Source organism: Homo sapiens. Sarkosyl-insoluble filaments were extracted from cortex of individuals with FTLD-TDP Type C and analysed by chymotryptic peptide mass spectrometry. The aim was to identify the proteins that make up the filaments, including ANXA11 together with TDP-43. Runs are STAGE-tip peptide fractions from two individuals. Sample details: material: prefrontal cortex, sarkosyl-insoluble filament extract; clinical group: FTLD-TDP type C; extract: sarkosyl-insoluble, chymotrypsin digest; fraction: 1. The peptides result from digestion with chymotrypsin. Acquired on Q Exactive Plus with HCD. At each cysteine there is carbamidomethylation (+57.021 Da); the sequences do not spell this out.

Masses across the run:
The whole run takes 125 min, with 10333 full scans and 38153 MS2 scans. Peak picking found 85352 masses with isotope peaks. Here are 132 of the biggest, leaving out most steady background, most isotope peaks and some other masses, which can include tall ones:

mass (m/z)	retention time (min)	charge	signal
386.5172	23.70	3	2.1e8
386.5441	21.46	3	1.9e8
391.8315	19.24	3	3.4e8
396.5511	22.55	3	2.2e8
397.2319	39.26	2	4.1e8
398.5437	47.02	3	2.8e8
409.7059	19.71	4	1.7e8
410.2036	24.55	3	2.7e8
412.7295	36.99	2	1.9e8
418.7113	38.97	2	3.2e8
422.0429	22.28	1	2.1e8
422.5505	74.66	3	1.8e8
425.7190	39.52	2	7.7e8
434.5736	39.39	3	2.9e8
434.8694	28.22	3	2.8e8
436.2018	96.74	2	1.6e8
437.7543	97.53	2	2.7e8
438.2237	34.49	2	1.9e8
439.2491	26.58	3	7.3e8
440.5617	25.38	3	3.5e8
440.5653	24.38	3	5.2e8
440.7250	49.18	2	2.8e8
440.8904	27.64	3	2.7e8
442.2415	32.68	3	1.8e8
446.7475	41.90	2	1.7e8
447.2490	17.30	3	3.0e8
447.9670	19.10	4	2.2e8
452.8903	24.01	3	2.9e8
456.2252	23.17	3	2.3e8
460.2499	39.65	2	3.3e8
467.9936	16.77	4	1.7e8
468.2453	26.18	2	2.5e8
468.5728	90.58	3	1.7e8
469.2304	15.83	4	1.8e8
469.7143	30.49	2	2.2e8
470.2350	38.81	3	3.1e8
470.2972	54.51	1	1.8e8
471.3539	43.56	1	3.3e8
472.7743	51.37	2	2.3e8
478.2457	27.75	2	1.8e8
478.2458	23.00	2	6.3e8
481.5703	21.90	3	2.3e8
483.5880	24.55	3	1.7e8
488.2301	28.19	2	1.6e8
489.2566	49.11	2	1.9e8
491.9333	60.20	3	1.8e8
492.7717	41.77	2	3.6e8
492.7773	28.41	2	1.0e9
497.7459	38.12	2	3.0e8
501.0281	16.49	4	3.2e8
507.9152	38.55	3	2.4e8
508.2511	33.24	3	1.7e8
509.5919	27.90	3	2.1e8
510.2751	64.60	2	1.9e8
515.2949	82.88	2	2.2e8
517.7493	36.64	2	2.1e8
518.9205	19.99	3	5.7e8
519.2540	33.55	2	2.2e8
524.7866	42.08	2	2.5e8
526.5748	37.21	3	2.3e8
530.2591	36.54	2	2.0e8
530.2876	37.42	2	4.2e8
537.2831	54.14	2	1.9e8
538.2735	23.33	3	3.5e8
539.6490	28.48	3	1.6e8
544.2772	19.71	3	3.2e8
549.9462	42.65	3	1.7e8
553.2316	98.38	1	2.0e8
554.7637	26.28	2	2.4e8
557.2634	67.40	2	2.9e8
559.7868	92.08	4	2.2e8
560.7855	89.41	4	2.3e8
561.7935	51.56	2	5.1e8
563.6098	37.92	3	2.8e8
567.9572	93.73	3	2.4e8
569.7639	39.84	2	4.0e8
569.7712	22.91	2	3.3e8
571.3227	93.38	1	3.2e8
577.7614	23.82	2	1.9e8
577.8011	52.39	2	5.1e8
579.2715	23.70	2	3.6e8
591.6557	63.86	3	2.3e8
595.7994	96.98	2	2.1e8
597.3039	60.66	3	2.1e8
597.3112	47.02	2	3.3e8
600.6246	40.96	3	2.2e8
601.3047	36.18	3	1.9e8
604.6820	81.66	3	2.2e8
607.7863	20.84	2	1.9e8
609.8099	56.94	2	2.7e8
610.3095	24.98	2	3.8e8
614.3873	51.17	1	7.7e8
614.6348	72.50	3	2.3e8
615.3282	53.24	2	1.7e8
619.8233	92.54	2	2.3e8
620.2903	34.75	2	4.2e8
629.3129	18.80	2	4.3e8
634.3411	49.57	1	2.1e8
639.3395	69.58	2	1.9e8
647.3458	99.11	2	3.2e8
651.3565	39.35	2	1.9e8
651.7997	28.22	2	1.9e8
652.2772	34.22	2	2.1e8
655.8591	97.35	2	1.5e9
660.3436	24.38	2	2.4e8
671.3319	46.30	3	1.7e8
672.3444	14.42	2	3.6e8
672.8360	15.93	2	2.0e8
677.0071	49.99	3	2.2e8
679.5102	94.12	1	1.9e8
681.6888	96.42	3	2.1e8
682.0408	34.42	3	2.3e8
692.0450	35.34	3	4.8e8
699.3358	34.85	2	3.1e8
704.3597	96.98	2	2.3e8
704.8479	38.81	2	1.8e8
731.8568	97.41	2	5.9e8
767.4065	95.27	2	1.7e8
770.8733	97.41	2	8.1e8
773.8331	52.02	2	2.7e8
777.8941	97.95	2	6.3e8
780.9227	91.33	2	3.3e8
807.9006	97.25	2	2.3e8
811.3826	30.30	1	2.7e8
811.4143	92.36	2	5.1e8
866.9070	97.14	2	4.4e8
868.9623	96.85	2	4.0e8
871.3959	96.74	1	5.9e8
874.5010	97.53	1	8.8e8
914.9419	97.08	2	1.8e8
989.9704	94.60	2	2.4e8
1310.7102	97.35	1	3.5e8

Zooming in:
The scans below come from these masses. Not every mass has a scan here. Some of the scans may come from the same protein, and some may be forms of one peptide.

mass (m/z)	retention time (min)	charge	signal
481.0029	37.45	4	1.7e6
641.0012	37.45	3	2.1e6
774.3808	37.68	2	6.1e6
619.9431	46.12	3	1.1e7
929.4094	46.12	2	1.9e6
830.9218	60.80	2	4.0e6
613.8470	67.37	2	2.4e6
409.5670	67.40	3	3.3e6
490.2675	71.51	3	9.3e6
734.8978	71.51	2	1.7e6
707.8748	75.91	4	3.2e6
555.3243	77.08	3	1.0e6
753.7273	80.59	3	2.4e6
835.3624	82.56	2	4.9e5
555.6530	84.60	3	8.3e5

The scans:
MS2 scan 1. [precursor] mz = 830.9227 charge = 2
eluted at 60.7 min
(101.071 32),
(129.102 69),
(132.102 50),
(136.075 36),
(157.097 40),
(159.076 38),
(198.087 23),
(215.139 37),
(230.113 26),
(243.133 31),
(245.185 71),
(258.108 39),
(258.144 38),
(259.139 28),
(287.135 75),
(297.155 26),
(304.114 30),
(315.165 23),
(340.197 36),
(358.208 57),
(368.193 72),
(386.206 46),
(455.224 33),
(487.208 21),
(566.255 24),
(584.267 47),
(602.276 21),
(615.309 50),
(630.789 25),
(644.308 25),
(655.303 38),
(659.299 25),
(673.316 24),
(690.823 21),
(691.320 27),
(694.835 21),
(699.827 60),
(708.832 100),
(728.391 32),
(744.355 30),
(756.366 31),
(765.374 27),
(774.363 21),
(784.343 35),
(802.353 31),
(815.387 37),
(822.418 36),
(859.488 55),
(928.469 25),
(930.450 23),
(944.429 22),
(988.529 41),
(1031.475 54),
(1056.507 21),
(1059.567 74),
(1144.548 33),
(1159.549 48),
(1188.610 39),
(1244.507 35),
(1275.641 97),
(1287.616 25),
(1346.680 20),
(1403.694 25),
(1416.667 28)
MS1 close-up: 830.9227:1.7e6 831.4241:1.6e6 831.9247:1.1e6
First choice: VGTGASEAEKTGAQELL
Est. probability: 0.98
Protein: Gelsolin (GSN, P06396)
Fragment matches: [(132.102, "y1"), (245.185, "y2"), (859.488, "y8"), (988.529, "y9"), (1059.567, "y10"), (1188.610, "y11"), (1275.641, "y12"), (1346.680, "y13"), (1403.694, "y14"), (157.097, "b2"), (258.144, "b3"), (315.165, "b4"), (386.206, "b5"), (602.276, "b7"), (673.316, "b8"), (802.353, "b9"), (930.450, "b10"), (1159.549, "b13"), (1287.616, "b14"), (644.308, "b14++"), (1416.667, "b15"), (708.832, "b15++"), (765.374, "b16++"), (297.155, "b4-H2O"), (368.193, "b5-H2O"), (455.224, "b6-H2O"), (584.267, "b7-H2O"), (655.303, "b8-H2O"), (784.343, "b9-H2O"), (699.827, "b15-H2O++"), (756.366, "b16-H2O++"), (129.102, "a2"), (358.208, "a5"), (774.363, "a9"), (159.076, "internal GT"), (215.139, "internal EL-CO"), (230.113, "internal TGA"), (243.133, "internal EL"), (258.108, "internal QE"), (287.135, "internal GTGA"), (101.071, "imm(Q)")]

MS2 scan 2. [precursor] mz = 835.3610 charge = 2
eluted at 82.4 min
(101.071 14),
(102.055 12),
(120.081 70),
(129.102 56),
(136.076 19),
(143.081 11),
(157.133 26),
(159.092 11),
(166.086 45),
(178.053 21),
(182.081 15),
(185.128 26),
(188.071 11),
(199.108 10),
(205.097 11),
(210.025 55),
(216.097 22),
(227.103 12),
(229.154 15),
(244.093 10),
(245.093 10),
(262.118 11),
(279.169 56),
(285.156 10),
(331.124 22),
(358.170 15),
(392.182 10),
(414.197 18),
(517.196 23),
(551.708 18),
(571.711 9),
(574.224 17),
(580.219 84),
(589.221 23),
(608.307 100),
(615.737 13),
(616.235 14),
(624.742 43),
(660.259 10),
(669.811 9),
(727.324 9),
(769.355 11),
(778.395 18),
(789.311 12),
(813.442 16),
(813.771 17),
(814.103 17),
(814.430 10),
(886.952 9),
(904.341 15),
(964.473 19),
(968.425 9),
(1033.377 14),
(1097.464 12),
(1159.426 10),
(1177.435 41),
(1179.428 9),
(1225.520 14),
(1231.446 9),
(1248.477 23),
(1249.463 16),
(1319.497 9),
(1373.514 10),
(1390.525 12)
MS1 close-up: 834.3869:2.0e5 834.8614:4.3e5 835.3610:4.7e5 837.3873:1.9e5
First choice: LGNECSQDESGAAAIF with an M+1 precursor
Est. probability: 0.99
Protein: Gelsolin (GSN, P06396)
Fragment matches: [(166.086, "y1"), (279.169, "y2"), (285.156, "b3"), (414.197, "b4"), (574.224, "b5"), (789.311, "b7"), (904.341, "b8"), (1033.377, "b9"), (1177.435, "b11"), (1248.477, "b12"), (1319.497, "b13"), (1390.525, "b14"), (1159.426, "b11-H2O"), (1231.446, "b12-NH3"), (1373.514, "b14-NH3"), (216.097, "internal SGA"), (331.124, "internal SQD"), (101.071, "imm(Q)"), (102.055, "imm(E)"), (120.081, "imm(F)")]

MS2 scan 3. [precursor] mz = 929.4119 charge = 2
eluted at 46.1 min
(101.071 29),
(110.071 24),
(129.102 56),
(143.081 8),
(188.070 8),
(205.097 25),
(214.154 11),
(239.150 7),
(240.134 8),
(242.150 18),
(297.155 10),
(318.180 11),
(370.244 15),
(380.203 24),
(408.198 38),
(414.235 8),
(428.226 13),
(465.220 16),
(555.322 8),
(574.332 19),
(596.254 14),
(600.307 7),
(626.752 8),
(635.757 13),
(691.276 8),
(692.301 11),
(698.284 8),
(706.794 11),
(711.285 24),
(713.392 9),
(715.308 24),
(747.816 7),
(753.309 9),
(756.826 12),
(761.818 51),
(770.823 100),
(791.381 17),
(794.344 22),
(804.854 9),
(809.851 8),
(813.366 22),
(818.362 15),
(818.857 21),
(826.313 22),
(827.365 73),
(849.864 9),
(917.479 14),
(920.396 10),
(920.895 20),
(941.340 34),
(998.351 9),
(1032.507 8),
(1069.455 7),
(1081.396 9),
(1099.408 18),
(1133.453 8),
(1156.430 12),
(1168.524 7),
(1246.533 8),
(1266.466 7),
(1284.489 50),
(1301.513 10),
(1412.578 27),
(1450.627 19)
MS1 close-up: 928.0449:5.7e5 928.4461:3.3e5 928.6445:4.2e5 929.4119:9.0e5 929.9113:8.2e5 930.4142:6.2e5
First choice: AAQHGMDDDGTGQKQIW
Est. probability: 0.99
Protein: Gelsolin (GSN, P06396)
Fragment matches: [(205.097, "y1"), (318.180, "y2"), (574.332, "y4"), (917.479, "y8"), (1032.507, "y9"), (1450.627, "y13"), (794.344, "y14++"), (143.081, "b2"), (408.198, "b4"), (465.220, "b5"), (596.254, "b6"), (711.285, "b7"), (826.313, "b8"), (941.340, "b9"), (998.351, "b10"), (1099.408, "b11"), (1156.430, "b12"), (1284.489, "b13"), (1412.578, "b14"), (706.794, "b14++"), (770.823, "b15++"), (827.365, "b16++"), (428.226, "y3-H2O"), (849.864, "y15-NH3++"), (1081.396, "b11-H2O"), (1266.466, "b13-H2O"), (698.284, "b14-NH3++"), (761.818, "b15-H2O++"), (818.362, "b16-H2O++"), (818.857, "b16-NH3++"), (380.203, "a4"), (920.396, "precursor-H2O++"), (920.895, "precursor-NH3++"), (214.154, "internal QI-CO"), (242.150, "internal QI"), (370.244, "internal KQI"), (101.071, "imm(Q)"), (110.071, "imm(H)")]

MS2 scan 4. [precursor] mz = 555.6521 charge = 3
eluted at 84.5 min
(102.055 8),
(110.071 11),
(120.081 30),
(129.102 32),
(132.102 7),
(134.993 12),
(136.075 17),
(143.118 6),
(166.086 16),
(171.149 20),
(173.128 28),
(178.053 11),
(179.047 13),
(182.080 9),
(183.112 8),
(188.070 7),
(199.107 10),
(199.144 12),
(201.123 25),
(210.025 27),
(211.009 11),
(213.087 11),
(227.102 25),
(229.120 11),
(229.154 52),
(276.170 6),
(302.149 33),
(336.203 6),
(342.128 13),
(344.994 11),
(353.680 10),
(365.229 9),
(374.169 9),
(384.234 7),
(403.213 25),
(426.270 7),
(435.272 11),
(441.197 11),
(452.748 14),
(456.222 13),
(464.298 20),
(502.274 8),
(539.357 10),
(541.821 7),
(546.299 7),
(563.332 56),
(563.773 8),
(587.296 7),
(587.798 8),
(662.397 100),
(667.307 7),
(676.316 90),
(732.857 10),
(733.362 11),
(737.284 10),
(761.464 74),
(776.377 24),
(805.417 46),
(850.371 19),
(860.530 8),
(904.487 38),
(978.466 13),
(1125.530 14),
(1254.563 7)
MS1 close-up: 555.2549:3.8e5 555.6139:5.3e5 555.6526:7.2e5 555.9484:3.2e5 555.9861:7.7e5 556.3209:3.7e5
First choice: KHVVPN(deam)EVVVQRLF
Est. probability: 0.95
Protein: Gelsolin (GSN, P06396)
Fragment matches: [(166.086, "y1"), (435.272, "y3"), (563.332, "y4"), (662.397, "y5"), (761.464, "y6"), (860.530, "y7"), (365.229, "b3"), (464.298, "b4"), (805.417, "b7"), (403.213, "b7++"), (904.487, "b8"), (452.748, "b8++"), (546.299, "y4-NH3"), (336.203, "internal HVV"), (342.128, "internal PN(deam)E"), (384.234, "internal VQR"), (426.270, "internal VVVQ"), (441.197, "internal VPN(deam)E"), (102.055, "imm(E)"), (110.071, "imm(H)"), (120.081, "imm(F)")]

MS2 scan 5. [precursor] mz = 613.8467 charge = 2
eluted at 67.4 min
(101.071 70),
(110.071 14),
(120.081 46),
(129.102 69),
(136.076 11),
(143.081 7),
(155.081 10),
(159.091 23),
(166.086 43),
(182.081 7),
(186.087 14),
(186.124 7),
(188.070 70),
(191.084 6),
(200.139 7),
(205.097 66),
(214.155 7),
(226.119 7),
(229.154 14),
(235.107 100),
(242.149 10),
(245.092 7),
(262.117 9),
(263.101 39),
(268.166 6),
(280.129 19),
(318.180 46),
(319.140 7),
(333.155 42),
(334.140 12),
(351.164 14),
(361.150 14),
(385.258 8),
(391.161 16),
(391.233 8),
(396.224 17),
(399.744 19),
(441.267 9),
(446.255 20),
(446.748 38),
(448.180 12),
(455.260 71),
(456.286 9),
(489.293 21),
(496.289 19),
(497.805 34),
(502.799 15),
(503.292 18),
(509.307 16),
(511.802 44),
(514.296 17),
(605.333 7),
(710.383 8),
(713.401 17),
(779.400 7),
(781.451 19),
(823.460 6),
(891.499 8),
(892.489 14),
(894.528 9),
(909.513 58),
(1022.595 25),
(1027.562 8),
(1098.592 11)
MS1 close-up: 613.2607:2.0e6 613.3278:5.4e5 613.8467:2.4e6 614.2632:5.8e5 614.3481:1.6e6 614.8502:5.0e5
First choice: KAGKEPGLQIW
Est. probability: 0.99
Protein: Gelsolin (GSN, P06396)
Fragment matches: [(205.097, "y1"), (318.180, "y2"), (713.401, "y6"), (1027.562, "y9"), (1098.592, "y10"), (200.139, "b2"), (385.258, "b4"), (514.296, "b5"), (781.451, "b8"), (391.233, "b8++"), (909.513, "b9"), (455.260, "b9++"), (1022.595, "b10"), (511.802, "b10++"), (496.289, "b5-H2O"), (891.499, "b9-H2O"), (892.489, "b9-NH3"), (446.255, "b9-H2O++"), (446.748, "b9-NH3++"), (502.799, "b10-H2O++"), (503.292, "b10-NH3++"), (605.333, "precursor-NH3++"), (268.166, "internal PGL"), (396.224, "internal PGLQ"), (509.307, "internal PGLQI"), (101.071, "imm(Q)"), (159.091, "imm(W)")]

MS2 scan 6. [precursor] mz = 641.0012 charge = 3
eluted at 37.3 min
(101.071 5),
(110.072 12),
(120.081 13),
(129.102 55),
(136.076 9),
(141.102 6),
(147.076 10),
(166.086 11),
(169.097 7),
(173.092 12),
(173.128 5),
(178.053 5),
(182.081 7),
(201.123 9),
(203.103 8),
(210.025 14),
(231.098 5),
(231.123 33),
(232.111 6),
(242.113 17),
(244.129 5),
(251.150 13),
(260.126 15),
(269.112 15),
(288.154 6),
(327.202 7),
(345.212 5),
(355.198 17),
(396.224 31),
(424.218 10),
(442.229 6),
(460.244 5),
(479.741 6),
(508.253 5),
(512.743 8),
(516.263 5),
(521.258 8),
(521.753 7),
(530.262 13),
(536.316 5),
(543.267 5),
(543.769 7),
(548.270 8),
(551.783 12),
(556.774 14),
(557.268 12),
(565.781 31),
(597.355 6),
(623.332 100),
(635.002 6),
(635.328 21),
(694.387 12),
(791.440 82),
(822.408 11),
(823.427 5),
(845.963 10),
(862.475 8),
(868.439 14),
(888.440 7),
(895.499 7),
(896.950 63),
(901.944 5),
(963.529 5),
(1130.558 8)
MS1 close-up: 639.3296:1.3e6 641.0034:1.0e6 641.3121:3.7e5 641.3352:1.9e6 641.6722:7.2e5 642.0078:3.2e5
First choice: KGGTSREGGQTAPASTRLF
Est. probability: 0.90
Protein: Gelsolin (GSN, P06396)
Fragment matches: [(166.086, "y1"), (536.316, "y4"), (694.387, "y6"), (791.440, "y7"), (396.224, "y7++"), (862.475, "y8"), (963.529, "y9"), (868.439, "y17++"), (896.950, "y18++"), (479.741, "b10++"), (530.262, "b11++"), (1130.558, "b12"), (565.781, "b12++"), (888.440, "y18-NH3++"), (169.097, "b2-NH3"), (521.258, "b11-H2O++"), (521.753, "b11-NH3++"), (556.774, "b12-H2O++"), (557.268, "b12-NH3++"), (635.002, "precursor-H2O+++"), (635.328, "precursor-NH3+++"), (173.092, "internal TA"), (242.113, "internal AST-H2O"), (260.126, "internal AST"), (101.071, "imm(Q)"), (120.081, "imm(F)")]

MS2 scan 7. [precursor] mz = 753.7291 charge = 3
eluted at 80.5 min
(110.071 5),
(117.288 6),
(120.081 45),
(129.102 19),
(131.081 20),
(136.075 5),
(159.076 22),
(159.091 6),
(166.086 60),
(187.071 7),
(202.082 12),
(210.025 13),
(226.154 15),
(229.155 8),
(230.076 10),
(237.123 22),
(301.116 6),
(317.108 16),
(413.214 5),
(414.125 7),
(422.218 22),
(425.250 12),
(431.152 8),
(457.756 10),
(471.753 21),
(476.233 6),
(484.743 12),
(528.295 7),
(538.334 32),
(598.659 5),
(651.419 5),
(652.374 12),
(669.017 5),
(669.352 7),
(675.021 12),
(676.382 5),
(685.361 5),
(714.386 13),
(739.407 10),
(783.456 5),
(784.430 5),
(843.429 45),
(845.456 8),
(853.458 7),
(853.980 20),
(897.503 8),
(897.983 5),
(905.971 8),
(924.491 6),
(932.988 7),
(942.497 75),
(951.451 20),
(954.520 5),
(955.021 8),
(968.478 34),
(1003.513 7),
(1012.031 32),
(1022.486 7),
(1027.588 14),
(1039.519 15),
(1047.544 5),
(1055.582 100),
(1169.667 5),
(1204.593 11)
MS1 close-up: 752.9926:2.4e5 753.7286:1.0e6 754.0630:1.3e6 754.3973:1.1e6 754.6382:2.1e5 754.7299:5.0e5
First choice: SAGATRAVEVLPKAGALNSNDAF
Est. probability: 0.99
Protein: Gelsolin (GSN, P06396)
Fragment matches: [(166.086, "y1"), (237.123, "y2"), (1204.593, "y12"), (159.076, "b2"), (714.386, "b8"), (843.429, "b9"), (422.218, "b9++"), (942.497, "b10"), (471.753, "b10++"), (1055.582, "b11"), (528.295, "b11++"), (676.382, "b14++"), (853.980, "b18++"), (897.503, "b19++"), (954.520, "b20++"), (1012.031, "b21++"), (1047.544, "b22++"), (413.214, "b9-H2O++"), (924.491, "b10-H2O"), (1003.513, "b21-NH3++"), (131.081, "a2"), (1027.588, "a11"), (187.071, "internal DA"), (202.082, "internal NS"), (226.154, "internal PK"), (230.076, "internal ND"), (301.116, "internal NDA"), (317.108, "internal SND"), (425.250, "internal PKAGA"), (431.152, "internal NSND"), (538.334, "internal PKAGAL"), (120.081, "imm(F)"), (955.021, "b20++ isotope")]

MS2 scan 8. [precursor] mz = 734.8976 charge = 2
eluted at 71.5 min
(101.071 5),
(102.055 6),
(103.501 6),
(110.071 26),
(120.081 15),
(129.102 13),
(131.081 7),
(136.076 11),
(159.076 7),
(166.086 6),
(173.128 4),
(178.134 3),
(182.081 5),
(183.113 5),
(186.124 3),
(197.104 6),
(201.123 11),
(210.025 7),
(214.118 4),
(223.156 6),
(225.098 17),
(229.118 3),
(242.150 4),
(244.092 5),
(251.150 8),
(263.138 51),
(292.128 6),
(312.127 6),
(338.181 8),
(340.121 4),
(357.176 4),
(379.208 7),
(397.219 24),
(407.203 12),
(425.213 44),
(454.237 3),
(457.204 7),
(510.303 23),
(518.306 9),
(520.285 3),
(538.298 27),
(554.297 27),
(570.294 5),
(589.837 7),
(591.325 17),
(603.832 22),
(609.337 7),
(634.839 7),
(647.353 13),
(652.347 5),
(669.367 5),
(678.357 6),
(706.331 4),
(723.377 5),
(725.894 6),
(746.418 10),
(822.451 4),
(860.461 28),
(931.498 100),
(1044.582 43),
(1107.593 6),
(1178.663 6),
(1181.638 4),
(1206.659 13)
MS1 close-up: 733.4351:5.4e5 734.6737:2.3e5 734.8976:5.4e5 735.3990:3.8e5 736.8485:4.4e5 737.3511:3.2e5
First choice: LSSHIANVERVPF
Est. probability: 0.99
Protein: Gelsolin (GSN, P06396)
Fragment matches: [(166.086, "y1"), (263.138, "y2"), (518.306, "y4"), (647.353, "y5"), (746.418, "y6"), (860.461, "y7"), (931.498, "y8"), (1044.582, "y9"), (1181.638, "y10"), (591.325, "y10++"), (634.839, "y11++"), (678.357, "y12++"), (201.123, "b2"), (425.213, "b4"), (538.298, "b5"), (609.337, "b6"), (723.377, "b7"), (822.451, "b8"), (1107.593, "b10"), (554.297, "b10++"), (1206.659, "b11"), (603.832, "b11++"), (183.113, "b2-H2O"), (407.203, "b4-H2O"), (520.285, "b5-H2O"), (173.128, "a2"), (397.219, "a4"), (510.303, "a5"), (1178.663, "a11"), (725.894, "precursor-H2O++"), (186.124, "internal NV-CO"), (197.104, "internal SH-CO"), (214.118, "internal NV"), (223.156, "internal HI-CO"), (225.098, "internal SH"), (229.118, "internal VE"), (251.150, "internal HI"), (312.127, "internal SSH"), (338.181, "internal SHI"), (102.055, "imm(E)"), (110.071, "imm(H)"), (120.081, "imm(F)")]

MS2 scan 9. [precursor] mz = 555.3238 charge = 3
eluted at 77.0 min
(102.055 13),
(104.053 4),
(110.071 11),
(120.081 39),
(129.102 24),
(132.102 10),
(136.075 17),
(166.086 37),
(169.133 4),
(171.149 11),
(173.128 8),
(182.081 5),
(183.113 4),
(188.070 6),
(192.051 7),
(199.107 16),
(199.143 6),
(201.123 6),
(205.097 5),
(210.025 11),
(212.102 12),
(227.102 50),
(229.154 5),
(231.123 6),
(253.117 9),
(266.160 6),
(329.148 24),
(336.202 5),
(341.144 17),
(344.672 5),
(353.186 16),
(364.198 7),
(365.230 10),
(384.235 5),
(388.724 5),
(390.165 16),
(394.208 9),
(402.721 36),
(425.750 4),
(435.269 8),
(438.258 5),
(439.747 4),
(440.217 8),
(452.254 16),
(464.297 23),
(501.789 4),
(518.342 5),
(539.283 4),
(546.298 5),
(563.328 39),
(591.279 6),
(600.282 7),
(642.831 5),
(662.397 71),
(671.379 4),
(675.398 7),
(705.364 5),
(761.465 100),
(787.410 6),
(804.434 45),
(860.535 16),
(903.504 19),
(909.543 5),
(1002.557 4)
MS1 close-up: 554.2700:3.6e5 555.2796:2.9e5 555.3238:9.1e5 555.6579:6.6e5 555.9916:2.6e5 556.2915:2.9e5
Relative to scan 4, the neutral mass is about 0.98 Da lighter. The peaks in common include that scan's b3, b4, y1, y3, y4, y5, y6 and y7. Shifted by that mass, divided by the ion's charge: that scan's b7 to 804.434, b7++ to 402.721, b8 to 903.504, b8++ to 452.254.
First choice: KHVVPNEVVVQRLF
Est. probability: 0.99
Protein: Gelsolin (GSN, P06396)
Fragment matches: [(166.086, "y1"), (435.269, "y3"), (563.328, "y4"), (662.397, "y5"), (761.465, "y6"), (860.535, "y7"), (266.160, "b2"), (365.230, "b3"), (464.297, "b4"), (675.398, "b6"), (804.434, "b7"), (402.721, "b7++"), (903.504, "b8"), (452.254, "b8++"), (501.789, "b9++"), (546.298, "y4-NH3"), (787.410, "b7-NH3"), (394.208, "b7-NH3++"), (171.149, "internal VV-CO"), (199.143, "internal VV"), (212.102, "internal PN"), (336.202, "internal HVV"), (341.144, "internal PNE"), (384.235, "internal VQR"), (539.283, "internal PNEVV"), (102.055, "imm(E)"), (110.071, "imm(H)"), (120.081, "imm(F)")]

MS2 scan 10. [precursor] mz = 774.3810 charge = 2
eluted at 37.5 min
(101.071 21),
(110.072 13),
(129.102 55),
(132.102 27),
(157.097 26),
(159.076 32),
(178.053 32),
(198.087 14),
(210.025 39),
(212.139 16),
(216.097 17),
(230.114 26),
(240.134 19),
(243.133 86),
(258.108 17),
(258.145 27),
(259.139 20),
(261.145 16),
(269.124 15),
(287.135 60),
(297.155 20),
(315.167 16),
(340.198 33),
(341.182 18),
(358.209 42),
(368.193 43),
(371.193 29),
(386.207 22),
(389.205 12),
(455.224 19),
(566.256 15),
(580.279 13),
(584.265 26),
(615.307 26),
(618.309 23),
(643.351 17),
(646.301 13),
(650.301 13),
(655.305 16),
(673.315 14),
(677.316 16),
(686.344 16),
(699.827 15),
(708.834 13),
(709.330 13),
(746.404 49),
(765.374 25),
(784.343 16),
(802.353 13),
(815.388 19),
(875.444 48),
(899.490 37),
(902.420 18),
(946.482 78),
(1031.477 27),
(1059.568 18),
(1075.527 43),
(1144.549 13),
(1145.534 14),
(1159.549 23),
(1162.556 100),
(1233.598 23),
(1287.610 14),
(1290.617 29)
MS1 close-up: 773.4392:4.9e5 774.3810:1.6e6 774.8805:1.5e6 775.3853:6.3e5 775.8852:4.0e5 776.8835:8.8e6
Relative to scan 1, this peptide measures about 113.08 Da lighter. Recurring here: scan 1's b4, b5, b8, b9, b13, b14, b15++ and y1. Shifted by that mass: that scan's y8 to 746.404 (y7 here), y9 to 875.444 (y8 here), y10 to 946.482 (y9 here), y11 to 1075.527 (y10 here), y12 to 1162.556 (y11 here).
First choice: VGTGASEAEKTGAQEL
Est. probability: 0.99
Protein: Gelsolin (GSN, P06396)
Fragment matches: [(132.102, "y1"), (261.145, "y2"), (389.205, "y3"), (618.309, "y6"), (746.404, "y7"), (875.444, "y8"), (946.482, "y9"), (1075.527, "y10"), (1162.556, "y11"), (1233.598, "y12"), (1290.617, "y13"), (157.097, "b2"), (258.145, "b3"), (315.167, "b4"), (386.207, "b5"), (673.315, "b8"), (802.353, "b9"), (1159.549, "b13"), (580.279, "b13++"), (1287.610, "b14"), (708.834, "b15++"), (243.133, "y2-H2O"), (371.193, "y3-H2O"), (1144.549, "y11-H2O"), (1145.534, "y11-NH3"), (240.134, "b3-H2O"), (297.155, "b4-H2O"), (368.193, "b5-H2O"), (455.224, "b6-H2O"), (584.265, "b7-H2O"), (655.305, "b8-H2O"), (784.343, "b9-H2O"), (699.827, "b15-H2O++"), (129.102, "a2"), (358.209, "a5"), (765.374, "precursor-H2O++"), (159.076, "internal GT"), (198.087, "internal GTG-H2O"), (216.097, "internal GTG"), (230.114, "internal TGA"), (258.108, "internal QE"), (287.135, "internal GTGA"), (101.071, "imm(Q)"), (709.330, "b15++ isotope")]

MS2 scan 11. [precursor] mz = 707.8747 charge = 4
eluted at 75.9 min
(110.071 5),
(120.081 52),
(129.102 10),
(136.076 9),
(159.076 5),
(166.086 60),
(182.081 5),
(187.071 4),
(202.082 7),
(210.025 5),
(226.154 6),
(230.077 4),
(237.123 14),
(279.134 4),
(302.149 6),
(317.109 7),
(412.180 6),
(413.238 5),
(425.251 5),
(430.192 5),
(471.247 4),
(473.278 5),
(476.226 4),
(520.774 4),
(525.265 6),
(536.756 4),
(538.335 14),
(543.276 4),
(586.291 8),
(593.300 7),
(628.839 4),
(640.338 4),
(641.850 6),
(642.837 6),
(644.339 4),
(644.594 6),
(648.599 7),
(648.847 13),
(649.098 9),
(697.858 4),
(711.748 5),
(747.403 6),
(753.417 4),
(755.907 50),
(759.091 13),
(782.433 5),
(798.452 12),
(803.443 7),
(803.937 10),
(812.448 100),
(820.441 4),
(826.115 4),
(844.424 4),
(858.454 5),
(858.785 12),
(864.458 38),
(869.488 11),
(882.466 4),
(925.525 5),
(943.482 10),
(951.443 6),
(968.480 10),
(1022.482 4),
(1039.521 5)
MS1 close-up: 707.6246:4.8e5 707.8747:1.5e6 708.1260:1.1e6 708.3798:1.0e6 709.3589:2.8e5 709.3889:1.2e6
First choice: QVRANSAGATRAVEVLPKAGALNSNDAF with an M+1 precursor
Est. probability: 0.85
Protein: Gelsolin (GSN, P06396)
Fragment matches: [(166.086, "y1"), (237.123, "y2"), (858.454, "y17++"), (641.850, "b13++"), (471.247, "b14+++"), (755.907, "b15++"), (812.448, "b16++"), (759.091, "b23+++"), (826.115, "b25+++"), (864.458, "b26+++"), (697.858, "b14-NH3++"), (803.443, "b16-H2O++"), (803.937, "b16-NH3++"), (159.076, "internal SA"), (187.071, "internal DA"), (202.082, "internal NS"), (226.154, "internal PK"), (230.077, "internal ND"), (317.109, "internal SND"), (425.251, "internal PKAGA"), (538.335, "internal PKAGAL"), (120.081, "imm(F)")]

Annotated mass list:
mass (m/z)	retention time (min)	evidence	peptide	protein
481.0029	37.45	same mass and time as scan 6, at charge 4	KGGTSREGGQTAPASTRLF	GSN
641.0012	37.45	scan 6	KGGTSREGGQTAPASTRLF	GSN
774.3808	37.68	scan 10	VGTGASEAEKTGAQEL	GSN
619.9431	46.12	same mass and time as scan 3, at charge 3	AAQHGMDDDGTGQKQIW	GSN
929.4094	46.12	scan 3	AAQHGMDDDGTGQKQIW	GSN
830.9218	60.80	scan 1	VGTGASEAEKTGAQELL	GSN
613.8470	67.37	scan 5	KAGKEPGLQIW	GSN
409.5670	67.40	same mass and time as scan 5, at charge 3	KAGKEPGLQIW	GSN
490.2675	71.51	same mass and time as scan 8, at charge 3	LSSHIANVERVPF	GSN
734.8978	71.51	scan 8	LSSHIANVERVPF	GSN
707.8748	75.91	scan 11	QVRANSAGATRAVEVLPKAGALNSNDAF with an M+1 precursor	GSN
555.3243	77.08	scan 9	KHVVPNEVVVQRLF	GSN
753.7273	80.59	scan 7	SAGATRAVEVLPKAGALNSNDAF	GSN
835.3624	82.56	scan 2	LGNECSQDESGAAAIF with an M+1 precursor	GSN
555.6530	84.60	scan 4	KHVVPN(deam)EVVVQRLF	GSN

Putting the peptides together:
- Scans 1, 2, 3, 4, 5, 6, 7, 8, 9, 10 and 11: 10 peptides of Gelsolin (GSN, P06396). These scans cover residues 61-71, 116-131, 177-190, 410-422, 434-450, 548-594 and 606-622 of its 782 residues.